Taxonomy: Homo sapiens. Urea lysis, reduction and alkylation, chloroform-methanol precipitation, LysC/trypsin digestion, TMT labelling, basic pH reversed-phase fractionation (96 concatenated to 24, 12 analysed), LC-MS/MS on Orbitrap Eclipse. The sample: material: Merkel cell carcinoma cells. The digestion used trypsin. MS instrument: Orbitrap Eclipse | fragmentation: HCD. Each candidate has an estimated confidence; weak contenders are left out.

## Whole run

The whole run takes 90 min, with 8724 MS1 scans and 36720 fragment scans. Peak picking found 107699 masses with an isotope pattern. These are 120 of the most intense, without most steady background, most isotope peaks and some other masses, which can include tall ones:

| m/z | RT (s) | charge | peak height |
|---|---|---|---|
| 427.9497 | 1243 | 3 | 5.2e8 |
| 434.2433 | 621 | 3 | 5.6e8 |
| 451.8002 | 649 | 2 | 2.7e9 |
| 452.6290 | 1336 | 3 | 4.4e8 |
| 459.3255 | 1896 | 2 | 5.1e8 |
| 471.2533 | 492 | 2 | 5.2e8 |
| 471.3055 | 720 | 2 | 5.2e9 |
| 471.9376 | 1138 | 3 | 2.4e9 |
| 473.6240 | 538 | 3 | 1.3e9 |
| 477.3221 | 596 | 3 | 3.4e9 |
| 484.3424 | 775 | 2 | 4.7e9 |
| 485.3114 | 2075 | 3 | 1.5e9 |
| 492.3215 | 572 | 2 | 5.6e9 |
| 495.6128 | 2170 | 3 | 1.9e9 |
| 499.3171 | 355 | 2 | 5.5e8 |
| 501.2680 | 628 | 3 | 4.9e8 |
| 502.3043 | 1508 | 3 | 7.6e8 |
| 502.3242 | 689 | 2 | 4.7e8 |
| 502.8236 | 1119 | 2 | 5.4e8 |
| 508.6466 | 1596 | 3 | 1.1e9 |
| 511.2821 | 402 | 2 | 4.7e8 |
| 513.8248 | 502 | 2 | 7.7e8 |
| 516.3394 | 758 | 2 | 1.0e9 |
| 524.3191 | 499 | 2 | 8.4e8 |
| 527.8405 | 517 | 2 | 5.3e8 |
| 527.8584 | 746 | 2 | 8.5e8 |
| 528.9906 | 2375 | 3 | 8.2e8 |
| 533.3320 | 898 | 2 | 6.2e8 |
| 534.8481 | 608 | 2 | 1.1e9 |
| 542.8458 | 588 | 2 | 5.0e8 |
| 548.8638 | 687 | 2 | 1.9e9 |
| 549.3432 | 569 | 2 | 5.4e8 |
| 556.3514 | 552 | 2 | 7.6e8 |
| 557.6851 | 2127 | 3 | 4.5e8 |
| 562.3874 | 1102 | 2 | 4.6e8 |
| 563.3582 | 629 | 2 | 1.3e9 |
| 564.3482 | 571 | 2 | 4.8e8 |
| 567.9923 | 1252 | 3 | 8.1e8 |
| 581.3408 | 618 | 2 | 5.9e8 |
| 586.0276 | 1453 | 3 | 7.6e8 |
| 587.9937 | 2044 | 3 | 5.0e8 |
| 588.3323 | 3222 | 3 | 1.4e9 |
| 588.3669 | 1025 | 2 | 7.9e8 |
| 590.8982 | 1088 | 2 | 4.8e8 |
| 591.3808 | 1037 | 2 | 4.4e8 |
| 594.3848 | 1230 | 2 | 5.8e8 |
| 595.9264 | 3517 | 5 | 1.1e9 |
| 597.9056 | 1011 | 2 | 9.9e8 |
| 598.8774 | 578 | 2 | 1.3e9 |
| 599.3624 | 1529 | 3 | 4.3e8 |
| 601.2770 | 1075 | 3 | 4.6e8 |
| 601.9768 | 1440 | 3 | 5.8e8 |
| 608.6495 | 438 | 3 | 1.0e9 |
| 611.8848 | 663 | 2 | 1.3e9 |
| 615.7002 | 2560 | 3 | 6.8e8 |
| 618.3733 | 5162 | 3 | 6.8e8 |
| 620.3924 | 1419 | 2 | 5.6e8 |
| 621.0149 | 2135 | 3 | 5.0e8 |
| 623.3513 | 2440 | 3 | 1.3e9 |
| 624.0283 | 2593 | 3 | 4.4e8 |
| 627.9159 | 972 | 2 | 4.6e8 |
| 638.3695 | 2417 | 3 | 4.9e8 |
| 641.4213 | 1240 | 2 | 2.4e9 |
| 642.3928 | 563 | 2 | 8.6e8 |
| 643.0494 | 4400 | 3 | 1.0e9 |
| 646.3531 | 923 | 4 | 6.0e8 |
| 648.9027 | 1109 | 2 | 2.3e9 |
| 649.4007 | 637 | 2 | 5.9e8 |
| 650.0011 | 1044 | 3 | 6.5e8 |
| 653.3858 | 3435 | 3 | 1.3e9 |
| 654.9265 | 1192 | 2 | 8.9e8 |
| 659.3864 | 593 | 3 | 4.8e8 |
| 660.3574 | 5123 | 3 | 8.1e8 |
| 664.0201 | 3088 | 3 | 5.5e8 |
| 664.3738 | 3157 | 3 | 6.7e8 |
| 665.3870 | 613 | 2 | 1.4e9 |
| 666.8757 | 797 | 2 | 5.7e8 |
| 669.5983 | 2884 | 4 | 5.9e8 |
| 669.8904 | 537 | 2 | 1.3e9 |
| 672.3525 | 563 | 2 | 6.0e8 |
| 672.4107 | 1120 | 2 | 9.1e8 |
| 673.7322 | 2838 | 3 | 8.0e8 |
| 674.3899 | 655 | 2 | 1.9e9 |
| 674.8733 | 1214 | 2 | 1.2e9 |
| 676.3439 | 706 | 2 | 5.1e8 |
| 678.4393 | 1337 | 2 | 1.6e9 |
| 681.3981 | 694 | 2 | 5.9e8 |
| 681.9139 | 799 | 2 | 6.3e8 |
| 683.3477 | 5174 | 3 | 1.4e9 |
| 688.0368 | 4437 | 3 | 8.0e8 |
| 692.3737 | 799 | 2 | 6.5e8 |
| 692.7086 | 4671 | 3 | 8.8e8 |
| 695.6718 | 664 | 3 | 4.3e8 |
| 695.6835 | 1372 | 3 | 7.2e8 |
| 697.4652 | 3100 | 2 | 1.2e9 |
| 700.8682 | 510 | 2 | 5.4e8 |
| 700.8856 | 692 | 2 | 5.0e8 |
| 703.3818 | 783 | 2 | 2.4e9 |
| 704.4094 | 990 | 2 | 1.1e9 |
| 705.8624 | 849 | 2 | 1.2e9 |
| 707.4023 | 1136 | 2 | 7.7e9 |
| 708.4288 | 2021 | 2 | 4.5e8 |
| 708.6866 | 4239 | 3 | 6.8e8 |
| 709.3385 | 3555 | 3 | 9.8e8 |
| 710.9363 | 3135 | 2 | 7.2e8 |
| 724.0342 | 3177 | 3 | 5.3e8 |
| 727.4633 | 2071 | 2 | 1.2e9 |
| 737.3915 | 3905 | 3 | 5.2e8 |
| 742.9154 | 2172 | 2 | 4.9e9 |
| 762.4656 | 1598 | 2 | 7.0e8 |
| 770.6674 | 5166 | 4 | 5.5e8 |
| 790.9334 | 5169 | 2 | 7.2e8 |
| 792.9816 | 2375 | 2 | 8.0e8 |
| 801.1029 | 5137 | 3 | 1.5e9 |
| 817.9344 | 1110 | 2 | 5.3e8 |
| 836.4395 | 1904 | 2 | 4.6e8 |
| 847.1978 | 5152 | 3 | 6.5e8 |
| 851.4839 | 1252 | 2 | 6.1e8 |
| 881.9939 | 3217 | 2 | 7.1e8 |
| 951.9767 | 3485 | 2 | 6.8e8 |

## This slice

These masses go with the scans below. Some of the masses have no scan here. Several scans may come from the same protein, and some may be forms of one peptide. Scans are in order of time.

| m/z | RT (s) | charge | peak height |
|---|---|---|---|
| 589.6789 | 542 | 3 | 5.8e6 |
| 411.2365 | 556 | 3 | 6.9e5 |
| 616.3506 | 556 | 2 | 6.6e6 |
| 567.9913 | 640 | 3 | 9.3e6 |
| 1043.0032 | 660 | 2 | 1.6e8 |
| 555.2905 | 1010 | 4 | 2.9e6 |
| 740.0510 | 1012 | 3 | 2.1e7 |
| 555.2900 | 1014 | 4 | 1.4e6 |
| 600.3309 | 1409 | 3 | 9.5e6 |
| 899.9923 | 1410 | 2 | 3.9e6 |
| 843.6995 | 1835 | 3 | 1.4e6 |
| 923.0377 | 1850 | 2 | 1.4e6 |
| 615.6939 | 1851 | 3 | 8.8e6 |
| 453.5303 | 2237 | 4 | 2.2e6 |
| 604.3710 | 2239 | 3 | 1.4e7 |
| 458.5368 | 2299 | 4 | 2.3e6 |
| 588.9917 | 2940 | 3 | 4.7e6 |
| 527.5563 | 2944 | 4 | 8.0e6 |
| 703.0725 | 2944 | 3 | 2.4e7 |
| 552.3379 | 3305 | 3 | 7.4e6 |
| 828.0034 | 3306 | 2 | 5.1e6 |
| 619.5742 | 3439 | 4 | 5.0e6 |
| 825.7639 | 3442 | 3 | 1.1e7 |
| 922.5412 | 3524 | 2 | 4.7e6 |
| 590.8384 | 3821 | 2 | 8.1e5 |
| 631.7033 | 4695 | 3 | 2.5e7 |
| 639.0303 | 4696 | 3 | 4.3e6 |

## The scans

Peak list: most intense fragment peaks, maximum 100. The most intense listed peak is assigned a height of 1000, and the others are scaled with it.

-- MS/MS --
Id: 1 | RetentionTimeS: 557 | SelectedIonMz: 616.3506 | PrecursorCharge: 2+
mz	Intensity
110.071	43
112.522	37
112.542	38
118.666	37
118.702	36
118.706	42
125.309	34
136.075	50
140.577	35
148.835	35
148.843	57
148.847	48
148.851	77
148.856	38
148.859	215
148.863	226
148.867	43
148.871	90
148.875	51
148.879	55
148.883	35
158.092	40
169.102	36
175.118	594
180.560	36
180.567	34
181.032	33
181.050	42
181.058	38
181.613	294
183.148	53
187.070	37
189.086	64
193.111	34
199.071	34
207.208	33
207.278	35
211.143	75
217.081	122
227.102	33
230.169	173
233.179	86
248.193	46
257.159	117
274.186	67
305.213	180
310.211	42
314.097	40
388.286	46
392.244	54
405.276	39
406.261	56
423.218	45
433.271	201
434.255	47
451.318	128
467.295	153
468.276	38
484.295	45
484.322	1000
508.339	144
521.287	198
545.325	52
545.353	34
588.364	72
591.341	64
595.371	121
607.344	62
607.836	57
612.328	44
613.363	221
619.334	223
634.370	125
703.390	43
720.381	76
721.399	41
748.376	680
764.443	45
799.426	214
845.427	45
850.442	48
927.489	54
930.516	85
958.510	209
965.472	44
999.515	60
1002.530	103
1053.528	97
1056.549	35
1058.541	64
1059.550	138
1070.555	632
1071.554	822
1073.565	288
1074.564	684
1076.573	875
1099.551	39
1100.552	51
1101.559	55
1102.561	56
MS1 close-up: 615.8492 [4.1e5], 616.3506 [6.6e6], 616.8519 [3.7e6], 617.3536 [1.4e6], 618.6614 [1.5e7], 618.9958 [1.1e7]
Likeliest peptide: (tmtpro)-QGEEPLVR
Certainty: 99%
Fragment ions: 158.092: y(1)-NH3; 175.118: y(1); 257.159: y(2)-NH3; 274.186: y(2); 305.213: whole tag; 310.211: int(PLV); 405.276: a(1); 433.271: b(1); 467.295: y(4)-NH3; 484.322: y(4); 591.341: a(3); 607.344: precursor-H2O++; 607.836: precursor-NH3++; 613.363: y(5); 619.334: b(3); 720.381: a(4); 748.376: b(4); 799.426: y(7); 845.427: b(5); 930.516: a(6); 958.510: b(6)

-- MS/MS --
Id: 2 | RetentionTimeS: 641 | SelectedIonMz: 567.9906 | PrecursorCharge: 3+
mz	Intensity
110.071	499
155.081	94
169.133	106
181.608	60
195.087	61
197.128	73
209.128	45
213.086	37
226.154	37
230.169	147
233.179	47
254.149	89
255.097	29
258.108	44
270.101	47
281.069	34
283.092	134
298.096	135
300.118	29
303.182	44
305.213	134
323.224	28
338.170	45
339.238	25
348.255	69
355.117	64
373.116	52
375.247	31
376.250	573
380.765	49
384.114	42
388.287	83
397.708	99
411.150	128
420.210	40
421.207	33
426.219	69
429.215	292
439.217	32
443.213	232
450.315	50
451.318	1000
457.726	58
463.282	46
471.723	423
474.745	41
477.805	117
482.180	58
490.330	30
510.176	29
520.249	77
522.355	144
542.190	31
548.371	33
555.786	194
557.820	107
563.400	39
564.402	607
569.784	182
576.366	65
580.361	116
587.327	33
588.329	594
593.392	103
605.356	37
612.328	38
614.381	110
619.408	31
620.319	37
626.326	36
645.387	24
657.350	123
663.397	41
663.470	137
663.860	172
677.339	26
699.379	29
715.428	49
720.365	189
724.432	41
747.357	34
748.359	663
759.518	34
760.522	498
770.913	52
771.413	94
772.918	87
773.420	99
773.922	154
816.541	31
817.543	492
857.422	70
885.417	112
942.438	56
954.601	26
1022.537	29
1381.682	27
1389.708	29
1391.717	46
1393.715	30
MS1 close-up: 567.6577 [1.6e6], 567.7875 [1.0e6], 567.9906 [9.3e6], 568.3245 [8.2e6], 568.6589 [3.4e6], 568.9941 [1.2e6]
Likeliest peptide: (tmtpro)-APDC(cam)HGPVLK(tmtpro)
Certainty: 99%
Fragment ions: 110.071: imm(H); 155.081: int(GP); 169.133: int(PV-CO); 195.087: int(HG); 197.128: int(PV); 213.086: int(PD); 254.149: int(GPV); 270.101: int(C(cam)H-CO); 298.096: int(C(cam)H); 305.213: whole tag; 348.255: a(1); 355.117: int(C(cam)HG); 373.116: int(PDC(cam)); 376.250: b(1); 380.765: y(4)++; 443.213: b(5)++; 451.318: y(1); 471.723: b(6)++; 477.805: y(6)++; 510.176: int(PDC(cam)H); 520.249: b(7)++; 557.820: y(7)++; 564.402: y(2); 569.784: b(8)++; 588.329: b(3); 626.326: b(9)++; 663.470: y(3); 663.860: y(9)++; 720.365: a(4); 748.359: b(4); 760.522: y(4); 817.543: y(5); 857.422: a(5); 885.417: b(5); 942.438: b(6); 954.601: y(6)

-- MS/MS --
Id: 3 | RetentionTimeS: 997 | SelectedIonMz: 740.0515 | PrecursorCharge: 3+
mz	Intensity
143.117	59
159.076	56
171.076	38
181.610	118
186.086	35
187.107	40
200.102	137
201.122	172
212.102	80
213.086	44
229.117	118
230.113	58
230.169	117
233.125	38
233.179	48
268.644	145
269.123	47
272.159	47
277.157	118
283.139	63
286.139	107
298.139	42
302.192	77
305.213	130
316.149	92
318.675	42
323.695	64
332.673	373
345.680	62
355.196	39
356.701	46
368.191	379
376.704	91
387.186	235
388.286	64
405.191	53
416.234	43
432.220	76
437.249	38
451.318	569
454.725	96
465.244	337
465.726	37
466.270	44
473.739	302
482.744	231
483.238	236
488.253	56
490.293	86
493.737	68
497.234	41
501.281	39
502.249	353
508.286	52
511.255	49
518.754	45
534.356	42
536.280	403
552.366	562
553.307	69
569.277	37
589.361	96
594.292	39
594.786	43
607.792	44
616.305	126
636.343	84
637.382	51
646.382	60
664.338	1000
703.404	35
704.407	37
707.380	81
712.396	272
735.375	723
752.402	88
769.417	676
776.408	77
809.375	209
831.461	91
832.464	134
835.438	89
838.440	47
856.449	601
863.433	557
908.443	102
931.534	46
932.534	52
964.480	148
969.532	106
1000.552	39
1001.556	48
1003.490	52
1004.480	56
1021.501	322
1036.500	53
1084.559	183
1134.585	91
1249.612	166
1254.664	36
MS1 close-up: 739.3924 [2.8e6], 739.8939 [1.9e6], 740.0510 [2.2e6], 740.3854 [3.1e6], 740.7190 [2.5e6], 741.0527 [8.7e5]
Likeliest peptide: (tmtpro)-C(cam)AQAQTGIDLSGC(cam)TK(tmtpro)
Certainty: 99%
Fragment ions: 159.076: int(TG); 200.102: int(AQ); 201.122: int(LS); 212.102: int(QT-H2O); 229.117: int(ID); 230.113: int(QT); 272.159: int(TGI); 286.139: int(GID); 298.139: int(DLS-H2O); 305.213: whole tag; 316.149: int(DLS); 356.701: y(3)++; 387.186: int(TGID); 437.249: a(1); 451.318: y(1); 465.244: b(1); 508.286: a(2); 534.356: y(2)-H2O; 536.280: b(2); 552.366: y(2); 636.343: a(3); 664.338: b(3); 707.380: a(4); 712.396: y(3); 735.375: b(4); 769.417: y(4); 835.438: a(5); 838.440: y(5)-H2O; 856.449: y(5); 863.433: b(5); 964.480: b(6); 969.532: y(6); 1003.490: b(7)-H2O; 1004.480: b(7)-NH3; 1021.501: b(7); 1084.559: y(7); 1134.585: b(8); 1249.612: b(9); 1254.664: y(9)

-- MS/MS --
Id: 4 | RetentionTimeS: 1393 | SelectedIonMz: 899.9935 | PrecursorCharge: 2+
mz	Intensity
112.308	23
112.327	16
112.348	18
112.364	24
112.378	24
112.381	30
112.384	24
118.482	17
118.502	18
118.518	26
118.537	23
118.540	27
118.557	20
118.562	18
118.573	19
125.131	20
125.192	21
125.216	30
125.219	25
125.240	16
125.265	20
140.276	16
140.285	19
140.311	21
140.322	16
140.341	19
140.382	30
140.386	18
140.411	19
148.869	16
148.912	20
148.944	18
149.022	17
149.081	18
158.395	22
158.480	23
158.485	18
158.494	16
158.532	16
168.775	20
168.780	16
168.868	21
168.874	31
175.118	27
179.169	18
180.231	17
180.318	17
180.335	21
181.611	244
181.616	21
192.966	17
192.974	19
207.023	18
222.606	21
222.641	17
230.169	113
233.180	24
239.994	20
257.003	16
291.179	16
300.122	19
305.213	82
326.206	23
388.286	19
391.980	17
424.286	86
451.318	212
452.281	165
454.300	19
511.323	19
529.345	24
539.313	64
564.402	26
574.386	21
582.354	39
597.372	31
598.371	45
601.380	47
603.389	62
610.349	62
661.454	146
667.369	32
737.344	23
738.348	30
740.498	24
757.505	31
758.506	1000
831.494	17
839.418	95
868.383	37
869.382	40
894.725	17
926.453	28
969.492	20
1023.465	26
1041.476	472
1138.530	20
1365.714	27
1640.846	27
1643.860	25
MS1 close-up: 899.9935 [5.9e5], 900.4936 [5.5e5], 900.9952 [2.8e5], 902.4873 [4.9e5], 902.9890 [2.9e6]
Likeliest peptide: (tmtpro)-FSAGGDSDPPLK(tmtpro)
Certainty: 99%
Fragment ions: 305.213: whole tag; 424.286: a(1); 451.318: y(1); 452.281: b(1); 511.323: a(2); 539.313: b(2); 564.402: y(2); 582.354: a(3); 610.349: b(3); 661.454: y(3); 667.369: b(4); 740.498: y(4)-H2O; 758.506: y(4); 839.418: b(6); 926.453: b(7); 1023.465: b(8)-H2O; 1041.476: b(8); 1138.530: b(9)

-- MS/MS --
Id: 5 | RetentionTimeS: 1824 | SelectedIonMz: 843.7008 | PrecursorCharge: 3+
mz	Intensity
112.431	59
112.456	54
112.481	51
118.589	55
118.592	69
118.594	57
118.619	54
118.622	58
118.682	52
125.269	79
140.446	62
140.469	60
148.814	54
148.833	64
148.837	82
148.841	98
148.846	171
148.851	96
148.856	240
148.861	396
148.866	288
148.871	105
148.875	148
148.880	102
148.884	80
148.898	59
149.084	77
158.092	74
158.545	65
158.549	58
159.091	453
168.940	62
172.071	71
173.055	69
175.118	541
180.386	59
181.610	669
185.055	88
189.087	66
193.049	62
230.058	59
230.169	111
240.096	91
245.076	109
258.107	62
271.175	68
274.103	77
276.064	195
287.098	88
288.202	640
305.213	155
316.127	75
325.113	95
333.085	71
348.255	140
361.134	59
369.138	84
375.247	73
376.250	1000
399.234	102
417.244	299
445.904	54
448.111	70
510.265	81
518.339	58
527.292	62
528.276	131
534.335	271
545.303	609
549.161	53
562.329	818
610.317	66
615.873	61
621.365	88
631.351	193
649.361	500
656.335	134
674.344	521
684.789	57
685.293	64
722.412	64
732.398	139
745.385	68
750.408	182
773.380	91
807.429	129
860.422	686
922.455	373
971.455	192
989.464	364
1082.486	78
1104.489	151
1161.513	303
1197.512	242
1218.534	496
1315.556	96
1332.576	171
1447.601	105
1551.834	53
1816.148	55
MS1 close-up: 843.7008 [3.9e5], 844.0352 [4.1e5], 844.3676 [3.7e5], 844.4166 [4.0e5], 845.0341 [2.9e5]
Likeliest peptide: (tmtpro)-AWSTGDC(cam)DNGGDEWEQEIR
Certainty: 99%
Fragment ions: 158.092: y(1)-NH3; 159.091: imm(W); 172.071: int(NG); 173.055: int(GD); 175.118: y(1); 189.087: int(ST); 240.096: int(EQ-H2O); 245.076: int(DE); 258.107: int(EQ); 271.175: y(2)-NH3; 274.103: int(TGD); 276.064: int(DC(cam)); 287.098: int(DNG); 288.202: y(2); 305.213: whole tag; 316.127: int(EW); 333.085: int(GDC(cam)); 348.255: a(1); 361.134: int(STGD); 376.250: b(1); 399.234: y(3)-H2O; 417.244: y(3); 448.111: int(GDC(cam)D); 527.292: y(4)-H2O; 528.276: y(4)-NH3; 534.335: a(2); 545.303: y(4); 562.329: b(2); 621.365: a(3); 631.351: b(3)-H2O; 649.361: b(3); 656.335: y(5)-H2O; 674.344: y(5); 722.412: a(4); 732.398: b(4)-H2O; 750.408: b(4); 807.429: b(5); 860.422: y(6); 922.455: b(6); 971.455: y(7)-H2O; 989.464: y(7); 1082.486: b(7); 1104.489: y(8); 1161.513: y(9); 1197.512: b(8); 1218.534: y(10); 1315.556: y(11)-NH3; 1332.576: y(11); 1447.601: y(12)

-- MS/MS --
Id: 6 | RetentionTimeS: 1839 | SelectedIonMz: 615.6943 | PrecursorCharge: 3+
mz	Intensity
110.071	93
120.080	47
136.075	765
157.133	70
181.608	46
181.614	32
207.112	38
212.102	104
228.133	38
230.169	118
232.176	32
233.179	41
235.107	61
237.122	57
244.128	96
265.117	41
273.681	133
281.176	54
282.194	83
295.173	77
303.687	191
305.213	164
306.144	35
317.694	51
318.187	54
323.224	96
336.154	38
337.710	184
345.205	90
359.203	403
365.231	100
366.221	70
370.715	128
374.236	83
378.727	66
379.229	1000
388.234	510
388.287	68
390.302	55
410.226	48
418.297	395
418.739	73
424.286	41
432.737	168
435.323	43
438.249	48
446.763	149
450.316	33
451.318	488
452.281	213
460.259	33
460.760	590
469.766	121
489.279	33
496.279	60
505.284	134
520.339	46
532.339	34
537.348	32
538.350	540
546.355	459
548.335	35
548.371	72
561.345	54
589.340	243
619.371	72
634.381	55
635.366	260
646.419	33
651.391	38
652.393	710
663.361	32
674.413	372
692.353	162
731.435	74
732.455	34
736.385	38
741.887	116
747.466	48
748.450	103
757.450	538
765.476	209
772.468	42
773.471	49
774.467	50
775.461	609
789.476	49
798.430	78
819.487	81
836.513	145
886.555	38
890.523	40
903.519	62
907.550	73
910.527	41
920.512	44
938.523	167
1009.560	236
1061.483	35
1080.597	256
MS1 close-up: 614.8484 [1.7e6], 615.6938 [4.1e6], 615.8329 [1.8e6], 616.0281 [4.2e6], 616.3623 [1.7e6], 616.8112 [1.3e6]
Likeliest peptide: (tmtpro)-LQQTYAALNSK(tmtpro)
Certainty: 99%
Fragment ions: 136.075: imm(Y); 207.112: int(YA-CO); 228.133: int(LN); 235.107: int(YA); 237.122: int(TY-CO); 265.117: int(TY); 305.213: whole tag; 306.144: int(YAA); 317.694: y(3)-H2O++; 318.187: y(3)-NH3++; 336.154: int(TYA); 374.236: y(4)-H2O++; 390.302: a(1); 418.297: b(1); 451.318: y(1); 520.339: y(2)-H2O; 538.350: y(2); 546.355: b(2); 634.381: y(3)-H2O; 635.366: y(3)-NH3; 646.419: a(3); 652.393: y(3); 674.413: b(3); 747.466: y(4)-H2O; 748.450: y(4)-NH3; 757.450: b(4)-H2O; 765.476: y(4); 775.461: b(4); 819.487: y(5)-NH3; 836.513: y(5); 890.523: y(6)-NH3; 907.550: y(6); 910.527: a(5); 920.512: b(5)-H2O; 938.523: b(5); 1009.560: b(6); 1080.597: b(7)

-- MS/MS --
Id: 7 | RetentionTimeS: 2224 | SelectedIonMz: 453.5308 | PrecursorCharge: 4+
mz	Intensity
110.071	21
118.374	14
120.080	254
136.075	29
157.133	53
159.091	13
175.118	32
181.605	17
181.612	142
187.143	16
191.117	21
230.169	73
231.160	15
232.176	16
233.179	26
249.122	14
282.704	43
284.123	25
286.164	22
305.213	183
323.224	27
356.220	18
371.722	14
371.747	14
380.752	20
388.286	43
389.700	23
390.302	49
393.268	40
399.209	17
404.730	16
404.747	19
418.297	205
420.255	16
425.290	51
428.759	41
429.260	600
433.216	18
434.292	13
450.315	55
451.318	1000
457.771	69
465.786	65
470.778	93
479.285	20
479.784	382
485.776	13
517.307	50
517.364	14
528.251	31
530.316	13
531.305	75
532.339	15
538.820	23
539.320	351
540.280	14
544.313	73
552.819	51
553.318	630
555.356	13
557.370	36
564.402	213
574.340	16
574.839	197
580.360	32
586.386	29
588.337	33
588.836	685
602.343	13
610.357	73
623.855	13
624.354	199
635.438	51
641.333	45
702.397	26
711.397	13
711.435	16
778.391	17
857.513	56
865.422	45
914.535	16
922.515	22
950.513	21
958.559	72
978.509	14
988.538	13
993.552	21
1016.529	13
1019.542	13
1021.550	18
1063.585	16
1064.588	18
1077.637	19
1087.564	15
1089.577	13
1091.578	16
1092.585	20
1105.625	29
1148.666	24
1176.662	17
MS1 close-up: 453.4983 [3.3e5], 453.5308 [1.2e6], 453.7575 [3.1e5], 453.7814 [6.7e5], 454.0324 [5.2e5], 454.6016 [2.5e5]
Likeliest peptide: (tmtpro)-RIPADTFAALK(tmtpro)
Certainty: 99%
Fragment ions: 120.080: imm(F); 231.160: b(1)++; 249.122: int(TF); 282.704: y(2)++; 284.123: int(PAD); 305.213: whole tag; 371.747: b(4)++; 420.255: b(5)-H2O++; 429.260: b(5)++; 434.292: y(1)-NH3; 451.318: y(1); 470.778: b(6)-H2O++; 479.784: b(6)++; 544.313: b(7)-H2O++; 553.318: b(7)++; 557.370: b(2)-NH3; 564.402: y(2); 588.836: b(8)++; 610.357: y(9)-H2O++; 624.354: b(9)++; 635.438: y(3); 857.513: b(5); 958.559: b(6); 1077.637: a(7); 1105.625: b(7); 1148.666: a(8); 1176.662: b(8)

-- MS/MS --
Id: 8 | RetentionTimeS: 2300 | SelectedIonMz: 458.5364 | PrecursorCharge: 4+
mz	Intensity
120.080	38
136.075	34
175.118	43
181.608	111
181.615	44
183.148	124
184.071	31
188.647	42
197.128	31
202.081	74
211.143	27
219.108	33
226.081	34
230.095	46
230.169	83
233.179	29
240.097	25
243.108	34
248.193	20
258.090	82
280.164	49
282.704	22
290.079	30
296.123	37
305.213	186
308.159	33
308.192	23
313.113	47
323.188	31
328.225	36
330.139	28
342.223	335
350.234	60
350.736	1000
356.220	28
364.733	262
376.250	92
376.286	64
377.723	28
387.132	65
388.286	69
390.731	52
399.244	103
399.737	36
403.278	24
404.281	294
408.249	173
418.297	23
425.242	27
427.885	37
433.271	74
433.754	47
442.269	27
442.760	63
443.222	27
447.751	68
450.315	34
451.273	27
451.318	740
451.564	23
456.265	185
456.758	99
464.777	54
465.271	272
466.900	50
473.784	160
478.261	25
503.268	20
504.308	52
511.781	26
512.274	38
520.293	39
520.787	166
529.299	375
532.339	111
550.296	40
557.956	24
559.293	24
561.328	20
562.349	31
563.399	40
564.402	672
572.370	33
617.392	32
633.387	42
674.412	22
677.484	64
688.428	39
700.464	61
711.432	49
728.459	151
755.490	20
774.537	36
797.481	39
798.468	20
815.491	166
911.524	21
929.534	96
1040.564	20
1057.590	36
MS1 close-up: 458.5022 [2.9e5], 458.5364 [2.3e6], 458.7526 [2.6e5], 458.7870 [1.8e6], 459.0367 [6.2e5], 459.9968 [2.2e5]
Likeliest peptide: (tmtpro)-VQT(-h2o)LSNQPLLK(tmtpro)
Certainty: 75%
Other contenders: (tmtpro)-VQTLS(-h2o)NQPLLK(tmtpro) (confidence 5%); other (confidence 20%)
The doubt is over which residue is modified.
Fragment ions for the first candidate: 282.704: y(2)++; 305.213: whole tag; 330.139: int(SNQ); 376.286: a(1); 404.281: b(1); 443.222: int(LSNQ); 451.318: y(1); 532.339: b(2); 564.402: y(2); 677.484: y(3); 700.464: a(4); 711.432: b(4)-NH3; 728.459: b(4); 774.537: y(4); 797.481: b(5)-H2O; 798.468: b(5)-NH3; 815.491: b(5); 911.524: b(6)-H2O; 929.534: b(6); 1040.564: b(7)-NH3; 1057.590: b(7)

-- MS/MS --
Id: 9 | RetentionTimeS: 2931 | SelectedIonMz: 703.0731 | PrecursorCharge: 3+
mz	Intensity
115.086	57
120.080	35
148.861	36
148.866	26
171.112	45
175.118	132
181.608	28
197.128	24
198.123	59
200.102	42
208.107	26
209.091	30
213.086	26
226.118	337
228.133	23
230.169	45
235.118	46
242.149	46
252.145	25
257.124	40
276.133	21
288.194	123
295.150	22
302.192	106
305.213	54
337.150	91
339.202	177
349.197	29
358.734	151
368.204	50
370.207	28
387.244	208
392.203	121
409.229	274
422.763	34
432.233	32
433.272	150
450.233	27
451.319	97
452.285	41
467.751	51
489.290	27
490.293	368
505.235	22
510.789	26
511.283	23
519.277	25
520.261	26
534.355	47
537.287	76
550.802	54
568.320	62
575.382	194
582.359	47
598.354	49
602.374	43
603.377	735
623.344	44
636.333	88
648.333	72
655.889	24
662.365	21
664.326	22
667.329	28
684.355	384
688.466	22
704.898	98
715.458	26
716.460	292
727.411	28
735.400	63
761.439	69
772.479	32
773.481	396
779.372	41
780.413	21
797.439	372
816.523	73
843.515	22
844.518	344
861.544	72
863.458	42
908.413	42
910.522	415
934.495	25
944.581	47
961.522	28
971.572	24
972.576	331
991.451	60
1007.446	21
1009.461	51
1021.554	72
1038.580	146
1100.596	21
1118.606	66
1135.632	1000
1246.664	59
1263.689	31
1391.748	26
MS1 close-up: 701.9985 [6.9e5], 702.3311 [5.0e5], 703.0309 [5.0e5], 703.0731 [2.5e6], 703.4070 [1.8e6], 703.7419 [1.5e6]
Likeliest peptide: (tmtpro)-QGILGAQPQLIFQPHR
Certainty: 99%
Fragment ions: 120.080: imm(F); 171.112: int(GI); 175.118: y(1); 198.123: int(QP-CO); 200.102: int(AQ); 226.118: int(QP); 235.118: int(PH); 242.149: int(QL); 257.124: int(GAQ); 276.133: int(FQ); 295.150: y(2)-NH3; 305.213: whole tag; 339.202: int(PQL); 370.207: int(LGAQ); 392.203: y(3)-NH3; 409.229: y(3); 433.272: b(1); 452.285: int(PQLI); 490.293: b(2); 511.283: y(8)-NH3++; 519.277: y(4)-H2O; 520.261: y(4)-NH3; 537.287: y(4); 568.320: y(9)++; 575.382: a(3); 603.377: b(3); 667.329: y(5)-NH3; 684.355: y(5); 688.466: a(4); 716.460: b(4); 727.411: int(PQLIFQ); 773.481: b(5); 780.413: y(6)-NH3; 797.439: y(6); 816.523: a(6); 844.518: b(6); 910.522: y(7); 944.581: a(7); 972.576: b(7); 1021.554: y(8)-NH3; 1038.580: y(8); 1118.606: y(9)-NH3; 1135.632: y(9); 1246.664: y(10)-NH3; 1263.689: y(10); 1391.748: y(12)

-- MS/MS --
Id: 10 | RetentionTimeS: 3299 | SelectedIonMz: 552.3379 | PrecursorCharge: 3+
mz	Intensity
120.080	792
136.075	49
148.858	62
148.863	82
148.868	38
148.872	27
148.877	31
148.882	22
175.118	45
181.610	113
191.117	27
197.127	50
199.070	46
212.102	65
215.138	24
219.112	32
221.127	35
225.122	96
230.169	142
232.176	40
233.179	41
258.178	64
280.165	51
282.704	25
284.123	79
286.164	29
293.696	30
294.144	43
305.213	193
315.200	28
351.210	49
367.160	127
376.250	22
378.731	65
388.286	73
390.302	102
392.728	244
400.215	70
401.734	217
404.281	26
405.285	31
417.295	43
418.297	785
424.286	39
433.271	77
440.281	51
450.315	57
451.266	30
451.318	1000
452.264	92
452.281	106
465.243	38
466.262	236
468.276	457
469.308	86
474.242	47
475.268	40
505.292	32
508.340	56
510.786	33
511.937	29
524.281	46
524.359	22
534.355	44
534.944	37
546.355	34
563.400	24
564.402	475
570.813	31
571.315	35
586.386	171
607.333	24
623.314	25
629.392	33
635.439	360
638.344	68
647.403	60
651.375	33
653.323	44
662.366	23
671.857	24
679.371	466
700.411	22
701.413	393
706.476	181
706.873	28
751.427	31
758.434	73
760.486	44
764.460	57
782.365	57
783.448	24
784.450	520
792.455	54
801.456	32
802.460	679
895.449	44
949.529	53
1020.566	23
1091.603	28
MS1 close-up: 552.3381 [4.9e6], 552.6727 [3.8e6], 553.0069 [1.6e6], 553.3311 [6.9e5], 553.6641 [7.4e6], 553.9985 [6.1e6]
Against scan 7, the neutral mass is about 156.10 Da lighter. The peaks in common include scan 7's y(1), y(2), y(2)++ and y(3). Shifted by that mass: that scan's b(5) to 701.413 (b(4) here), b(6) to 802.460 (b(5) here), b(7) to 949.529 (b(6) here), b(8) to 1020.566 (b(7) here).
Likeliest peptide: (tmtpro)-IPADTFAALK(tmtpro)
Certainty: 99%
Fragment ions: 120.080: imm(F); 191.117: int(FA-CO); 219.112: int(FA); 282.704: y(2)++; 284.123: int(PAD); 305.213: whole tag; 390.302: a(1); 418.297: b(1); 451.318: y(1); 564.402: y(2); 586.386: b(3); 635.439: y(3); 701.413: b(4); 706.476: y(4); 784.450: b(5)-H2O; 802.460: b(5); 949.529: b(6); 1020.566: b(7); 1091.603: b(8)

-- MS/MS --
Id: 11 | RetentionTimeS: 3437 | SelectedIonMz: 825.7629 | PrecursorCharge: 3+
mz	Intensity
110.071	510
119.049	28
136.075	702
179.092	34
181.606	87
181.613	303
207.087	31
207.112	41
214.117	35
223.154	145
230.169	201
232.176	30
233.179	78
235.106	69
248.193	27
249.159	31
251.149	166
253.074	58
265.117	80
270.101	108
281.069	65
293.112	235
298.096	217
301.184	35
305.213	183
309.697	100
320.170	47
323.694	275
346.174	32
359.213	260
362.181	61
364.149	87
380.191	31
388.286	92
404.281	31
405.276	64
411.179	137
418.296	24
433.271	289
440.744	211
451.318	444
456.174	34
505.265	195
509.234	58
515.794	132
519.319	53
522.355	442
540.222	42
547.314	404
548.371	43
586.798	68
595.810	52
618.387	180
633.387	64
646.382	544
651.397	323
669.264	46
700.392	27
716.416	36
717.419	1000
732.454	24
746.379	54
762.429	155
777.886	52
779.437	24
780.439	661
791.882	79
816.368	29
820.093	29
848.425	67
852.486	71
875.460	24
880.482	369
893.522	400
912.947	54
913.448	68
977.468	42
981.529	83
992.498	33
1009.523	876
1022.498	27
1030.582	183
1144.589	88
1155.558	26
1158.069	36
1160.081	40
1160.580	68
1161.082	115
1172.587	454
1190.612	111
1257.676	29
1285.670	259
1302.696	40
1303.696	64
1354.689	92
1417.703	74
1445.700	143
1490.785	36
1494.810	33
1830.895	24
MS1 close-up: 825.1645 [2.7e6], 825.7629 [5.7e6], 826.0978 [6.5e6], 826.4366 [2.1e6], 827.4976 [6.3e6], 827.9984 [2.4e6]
Likeliest peptide: (tmtpro)-QNVAYEYLC(cam)HLEEAK(tmtpro)
Certainty: 99%
Fragment ions: 110.071: imm(H); 136.075: imm(Y); 207.112: int(AY-CO); 214.117: int(NV); 223.154: int(HL-CO); 235.106: int(AY); 251.149: int(HL); 265.117: int(YE-CO); 270.101: int(C(cam)H-CO); 293.112: int(YE); 298.096: int(C(cam)H); 305.213: whole tag; 362.181: int(HLE-H2O); 364.149: int(AYE); 380.191: int(HLE); 405.276: a(1); 411.179: int(LC(cam)H); 433.271: b(1); 451.318: y(1); 456.174: int(YEY); 509.234: int(HLEE); 515.794: y(6)++; 519.319: a(2); 522.355: y(2); 540.222: int(C(cam)HLE); 547.314: b(2); 595.810: y(7)++; 618.387: a(3); 633.387: y(3)-H2O; 646.382: b(3); 651.397: y(3); 700.392: b(4)-NH3; 717.419: b(4); 762.429: y(4)-H2O; 780.439: y(4); 791.882: b(10)++; 820.093: precursor-NH3+++; 848.425: b(11)++; 852.486: a(5); 880.482: b(5); 893.522: y(5); 912.947: b(12)++; 913.448: b(12)++ iso1; 977.468: b(13)++; 981.529: a(6); 992.498: b(6)-NH3; 1009.523: b(6); 1030.582: y(6); 1144.589: a(7); 1155.558: b(7)-NH3; 1172.587: b(7); 1190.612: y(7); 1257.676: a(8); 1285.670: b(8); 1303.696: y(8); 1417.703: a(9); 1445.700: b(9)

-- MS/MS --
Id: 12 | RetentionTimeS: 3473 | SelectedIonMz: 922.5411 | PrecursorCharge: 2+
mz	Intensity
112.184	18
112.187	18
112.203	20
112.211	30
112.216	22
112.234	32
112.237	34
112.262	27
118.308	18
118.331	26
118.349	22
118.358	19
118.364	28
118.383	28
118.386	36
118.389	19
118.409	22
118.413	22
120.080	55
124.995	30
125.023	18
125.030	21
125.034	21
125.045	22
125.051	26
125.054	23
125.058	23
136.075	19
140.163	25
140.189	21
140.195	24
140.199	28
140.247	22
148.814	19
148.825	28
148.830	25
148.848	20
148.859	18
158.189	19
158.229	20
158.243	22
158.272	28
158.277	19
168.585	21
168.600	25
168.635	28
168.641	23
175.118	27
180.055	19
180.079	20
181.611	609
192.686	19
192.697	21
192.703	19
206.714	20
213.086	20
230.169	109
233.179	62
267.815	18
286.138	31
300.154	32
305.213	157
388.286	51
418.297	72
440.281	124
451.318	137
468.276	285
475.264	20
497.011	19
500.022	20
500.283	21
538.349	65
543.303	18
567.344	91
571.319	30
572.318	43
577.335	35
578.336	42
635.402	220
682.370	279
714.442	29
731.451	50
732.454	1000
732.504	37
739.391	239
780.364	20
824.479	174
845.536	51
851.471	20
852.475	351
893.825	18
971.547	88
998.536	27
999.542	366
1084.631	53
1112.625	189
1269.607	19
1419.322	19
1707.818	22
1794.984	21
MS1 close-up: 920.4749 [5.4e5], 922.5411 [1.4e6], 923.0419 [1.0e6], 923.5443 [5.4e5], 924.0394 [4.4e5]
Likeliest peptide: (tmtpro)-YVDGLFLPPSK(tmtpro)
Certainty: 99%
Fragment ions: 120.080: imm(F); 136.075: imm(Y); 286.138: int(DGL); 305.213: whole tag; 440.281: a(1); 451.318: y(1); 468.276: b(1); 538.349: y(2); 567.344: b(2); 635.402: y(3); 682.370: b(3); 714.442: y(4)-H2O; 732.454: y(4); 739.391: b(4); 824.479: a(5); 845.536: y(5); 852.475: b(5); 971.547: a(6); 999.542: b(6); 1084.631: a(7); 1112.625: b(7)

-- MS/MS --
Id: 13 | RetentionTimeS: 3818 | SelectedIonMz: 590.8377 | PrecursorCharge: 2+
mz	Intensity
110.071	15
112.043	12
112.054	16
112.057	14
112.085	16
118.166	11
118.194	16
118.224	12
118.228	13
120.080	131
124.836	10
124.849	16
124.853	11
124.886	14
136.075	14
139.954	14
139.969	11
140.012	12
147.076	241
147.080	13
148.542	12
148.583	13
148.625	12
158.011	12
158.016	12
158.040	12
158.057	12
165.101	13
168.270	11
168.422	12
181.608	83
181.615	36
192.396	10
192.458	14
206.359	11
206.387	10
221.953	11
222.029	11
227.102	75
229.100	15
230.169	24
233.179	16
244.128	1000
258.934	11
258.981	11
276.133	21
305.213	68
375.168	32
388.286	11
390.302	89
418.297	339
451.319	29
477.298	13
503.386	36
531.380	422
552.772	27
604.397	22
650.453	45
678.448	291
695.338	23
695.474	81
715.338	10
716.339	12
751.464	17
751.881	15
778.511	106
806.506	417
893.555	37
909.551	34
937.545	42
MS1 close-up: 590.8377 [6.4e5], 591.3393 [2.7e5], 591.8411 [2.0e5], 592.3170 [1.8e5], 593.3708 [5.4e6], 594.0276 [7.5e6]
Likeliest peptide: (tmtpro)-LIFQMPQ
Certainty: 95%
Fragment ions: 120.080: imm(F); 147.076: y(1); 227.102: y(2)-NH3; 229.100: int(MP); 244.128: y(2); 276.133: int(FQ); 305.213: whole tag; 375.168: y(3); 390.302: a(1); 418.297: b(1); 503.386: a(2); 531.380: b(2); 650.453: a(3); 678.448: b(3); 778.511: a(4); 806.506: b(4); 909.551: a(5); 937.545: b(5)

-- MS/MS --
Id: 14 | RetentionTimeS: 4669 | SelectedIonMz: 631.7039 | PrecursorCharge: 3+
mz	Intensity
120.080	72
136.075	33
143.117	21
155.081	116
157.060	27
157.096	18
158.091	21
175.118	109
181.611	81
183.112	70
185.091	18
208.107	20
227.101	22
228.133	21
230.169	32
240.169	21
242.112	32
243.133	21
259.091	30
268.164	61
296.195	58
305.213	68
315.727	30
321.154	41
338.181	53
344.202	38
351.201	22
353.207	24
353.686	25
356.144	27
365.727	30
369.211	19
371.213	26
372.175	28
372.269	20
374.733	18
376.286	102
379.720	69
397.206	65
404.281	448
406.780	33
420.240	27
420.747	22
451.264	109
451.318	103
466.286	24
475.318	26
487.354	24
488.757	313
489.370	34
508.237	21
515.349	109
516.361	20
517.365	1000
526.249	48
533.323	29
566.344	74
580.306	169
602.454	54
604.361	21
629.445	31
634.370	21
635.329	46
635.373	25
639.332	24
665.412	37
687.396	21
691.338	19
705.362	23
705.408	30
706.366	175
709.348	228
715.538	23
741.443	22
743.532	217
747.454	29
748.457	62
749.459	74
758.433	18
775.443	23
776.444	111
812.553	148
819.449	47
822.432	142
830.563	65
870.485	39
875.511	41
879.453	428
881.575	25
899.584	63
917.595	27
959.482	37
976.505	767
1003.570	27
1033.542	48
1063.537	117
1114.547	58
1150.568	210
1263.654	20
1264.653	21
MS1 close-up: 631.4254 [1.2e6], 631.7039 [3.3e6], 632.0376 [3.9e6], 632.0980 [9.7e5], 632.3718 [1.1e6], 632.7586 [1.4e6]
Likeliest peptide: (tmtpro)-VLLLSSPGLEELYR
Certainty: 99%
Fragment ions: 136.075: imm(Y); 155.081: int(PG); 157.096: int(SP-CO); 158.091: y(1)-NH3; 175.118: y(1); 185.091: int(SP); 242.112: int(SPG); 243.133: int(LE); 259.091: int(EE); 268.164: int(PGL); 305.213: whole tag; 321.154: y(2)-NH3; 338.181: y(2); 372.175: int(LEE); 376.286: a(1); 397.206: int(PGLE); 404.281: b(1); 451.264: y(3); 488.757: y(8)++; 489.370: a(2); 517.365: b(2); 526.249: int(PGLEE); 580.306: y(4); 602.454: a(3); 639.332: int(PGLEEL); 691.338: y(5)-H2O; 709.348: y(5); 715.538: a(4); 743.532: b(4); 812.553: b(5)-H2O; 822.432: y(6); 830.563: b(5); 879.453: y(7); 899.584: b(6)-H2O; 917.595: b(6); 959.482: y(8)-NH3; 976.505: y(8); 1063.537: y(9); 1150.568: y(10); 1263.654: y(11); 1264.653: y(11) iso1

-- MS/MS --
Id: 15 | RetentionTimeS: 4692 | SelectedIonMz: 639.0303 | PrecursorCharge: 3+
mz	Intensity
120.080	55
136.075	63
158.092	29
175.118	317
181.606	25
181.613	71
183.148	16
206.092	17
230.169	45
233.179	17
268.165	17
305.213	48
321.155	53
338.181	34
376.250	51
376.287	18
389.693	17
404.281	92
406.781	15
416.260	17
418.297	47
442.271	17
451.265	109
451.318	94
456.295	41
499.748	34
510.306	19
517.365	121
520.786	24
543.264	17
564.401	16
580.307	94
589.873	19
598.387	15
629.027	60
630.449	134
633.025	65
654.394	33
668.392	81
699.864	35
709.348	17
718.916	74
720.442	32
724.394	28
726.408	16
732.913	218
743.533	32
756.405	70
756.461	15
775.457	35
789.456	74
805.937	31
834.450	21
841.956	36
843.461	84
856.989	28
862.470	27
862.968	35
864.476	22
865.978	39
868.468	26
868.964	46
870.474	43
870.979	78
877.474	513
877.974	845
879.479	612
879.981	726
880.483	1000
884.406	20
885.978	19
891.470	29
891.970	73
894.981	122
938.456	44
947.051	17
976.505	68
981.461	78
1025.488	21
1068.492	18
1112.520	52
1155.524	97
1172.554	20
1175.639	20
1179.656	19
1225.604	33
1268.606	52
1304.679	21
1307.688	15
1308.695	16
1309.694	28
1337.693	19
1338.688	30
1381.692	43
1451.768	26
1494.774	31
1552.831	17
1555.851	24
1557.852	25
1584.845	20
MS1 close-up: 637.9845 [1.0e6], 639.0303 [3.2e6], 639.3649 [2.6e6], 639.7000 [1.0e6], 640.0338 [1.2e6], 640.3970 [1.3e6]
Against scan 14, the neutral mass is about 21.98 Da heavier. Shared peaks include that scan's b(1), b(2), b(4), y(1), y(2), y(3) and y(4). Moved by the same mass, divided by the ion's charge: scan 14's y(8)++ to 499.748, y(10) to 1172.554.
Likeliest peptide: (tmtpro)-VLLLSSPGLEELYR plus a sodium ion in place of a proton (+21.982 Da), site not determined
Certainty: 90%
Fragment ions: 136.075: imm(Y); 158.092: y(1)-NH3; 175.118: y(1); 268.165: int(PGL); 305.213: whole tag; 321.155: y(2)-NH3; 338.181: y(2); 376.287: a(1); 404.281: b(1); 451.265: y(3); 499.748: y(8)++; 517.365: b(2); 543.264: y(9)++; 580.307: y(4); 630.449: b(3); 633.025: precursor-H2O+++; 699.864: y(12)++; 743.533: b(4); 756.405: y(13)++; 884.406: y(7)-NH3; 981.461: y(8)-NH3; 1068.492: y(9)-NH3; 1155.524: y(10)-NH3; 1172.554: y(10); 1268.606: y(11)-NH3; 1381.692: y(12)-NH3; 1494.774: y(13)-NH3

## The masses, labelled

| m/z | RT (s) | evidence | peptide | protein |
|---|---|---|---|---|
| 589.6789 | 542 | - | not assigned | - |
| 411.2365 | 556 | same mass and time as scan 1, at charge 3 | (tmtpro)-QGEEPLVR | ZC3H11A (or a close relative) |
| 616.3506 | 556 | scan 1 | (tmtpro)-QGEEPLVR | ZC3H11A (or a close relative) |
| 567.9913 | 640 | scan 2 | (tmtpro)-APDC(cam)HGPVLK(tmtpro) | LRRC42 |
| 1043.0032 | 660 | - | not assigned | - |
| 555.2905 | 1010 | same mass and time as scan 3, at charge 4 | (tmtpro)-C(cam)AQAQTGIDLSGC(cam)TK(tmtpro) | CCAR2 |
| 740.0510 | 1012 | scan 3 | (tmtpro)-C(cam)AQAQTGIDLSGC(cam)TK(tmtpro) | CCAR2 |
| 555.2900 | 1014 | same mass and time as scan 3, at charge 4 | (tmtpro)-C(cam)AQAQTGIDLSGC(cam)TK(tmtpro) | CCAR2 |
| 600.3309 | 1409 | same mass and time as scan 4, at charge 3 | (tmtpro)-FSAGGDSDPPLK(tmtpro) | ZC3H11A |
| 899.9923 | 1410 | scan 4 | (tmtpro)-FSAGGDSDPPLK(tmtpro) | ZC3H11A |
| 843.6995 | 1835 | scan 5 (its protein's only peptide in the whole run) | (tmtpro)-AWSTGDC(cam)DNGGDEWEQEIR | CPPED1 (rests on one peptide) |
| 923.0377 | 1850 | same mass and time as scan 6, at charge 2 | (tmtpro)-LQQTYAALNSK(tmtpro) | IQGAP1 |
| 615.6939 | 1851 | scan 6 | (tmtpro)-LQQTYAALNSK(tmtpro) | IQGAP1 |
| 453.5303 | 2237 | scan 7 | (tmtpro)-RIPADTFAALK(tmtpro) | IQGAP1 |
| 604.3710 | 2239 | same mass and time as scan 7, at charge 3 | (tmtpro)-RIPADTFAALK(tmtpro) | IQGAP1 |
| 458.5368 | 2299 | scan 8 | (tmtpro)-VQT(-h2o)LSNQPLLK(tmtpro) (uncertain) | CCAR2, if the peptide is right |
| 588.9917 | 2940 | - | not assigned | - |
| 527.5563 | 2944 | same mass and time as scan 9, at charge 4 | (tmtpro)-QGILGAQPQLIFQPHR | CCAR2 |
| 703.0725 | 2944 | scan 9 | (tmtpro)-QGILGAQPQLIFQPHR | CCAR2 |
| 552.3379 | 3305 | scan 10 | (tmtpro)-IPADTFAALK(tmtpro) | IQGAP1 |
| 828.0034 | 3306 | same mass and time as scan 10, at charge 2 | (tmtpro)-IPADTFAALK(tmtpro) | IQGAP1 |
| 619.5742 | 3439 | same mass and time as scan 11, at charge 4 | (tmtpro)-QNVAYEYLC(cam)HLEEAK(tmtpro) | IQGAP1 |
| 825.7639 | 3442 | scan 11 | (tmtpro)-QNVAYEYLC(cam)HLEEAK(tmtpro) | IQGAP1 |
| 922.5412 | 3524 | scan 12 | (tmtpro)-YVDGLFLPPSK(tmtpro) | ZC3H11A (or a close relative) |
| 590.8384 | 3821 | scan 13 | (tmtpro)-LIFQMPQ | IQGAP1 (or a close relative) |
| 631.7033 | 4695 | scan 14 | (tmtpro)-VLLLSSPGLEELYR | CCAR2 |
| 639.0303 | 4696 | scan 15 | (tmtpro)-VLLLSSPGLEELYR with a sodium ion in place of a proton (+21.982 Da); the site is not settled | CCAR2 |

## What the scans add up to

- Scans 1, 4 and 12: 3 peptides of Zinc finger CCCH domain-containing protein 11A (ZC3H11A, O75152). These scans cover residues 89-99, 270-277 and 289-300 of its 810 residues. 2 of the peptides could also come from a close relative.
- Scans 3, 9, 14 and 15: 3 peptides of Cell cycle and apoptosis regulator protein 2 (CCAR2, Q8N163). These scans cover residues 139-154, 310-323 and 387-401 of its 923 residues. Scan 8 may belong here too.
- Scans 6, 7, 10, 11 and 13: 5 peptides of Ras GTPase-activating-like protein IQGAP1 (IQGAP1, P46940). These scans cover residues 37-51, 231-241, 989-995 and 1506-1516 of its 1657 residues. 1 of the peptides could also come from a close relative.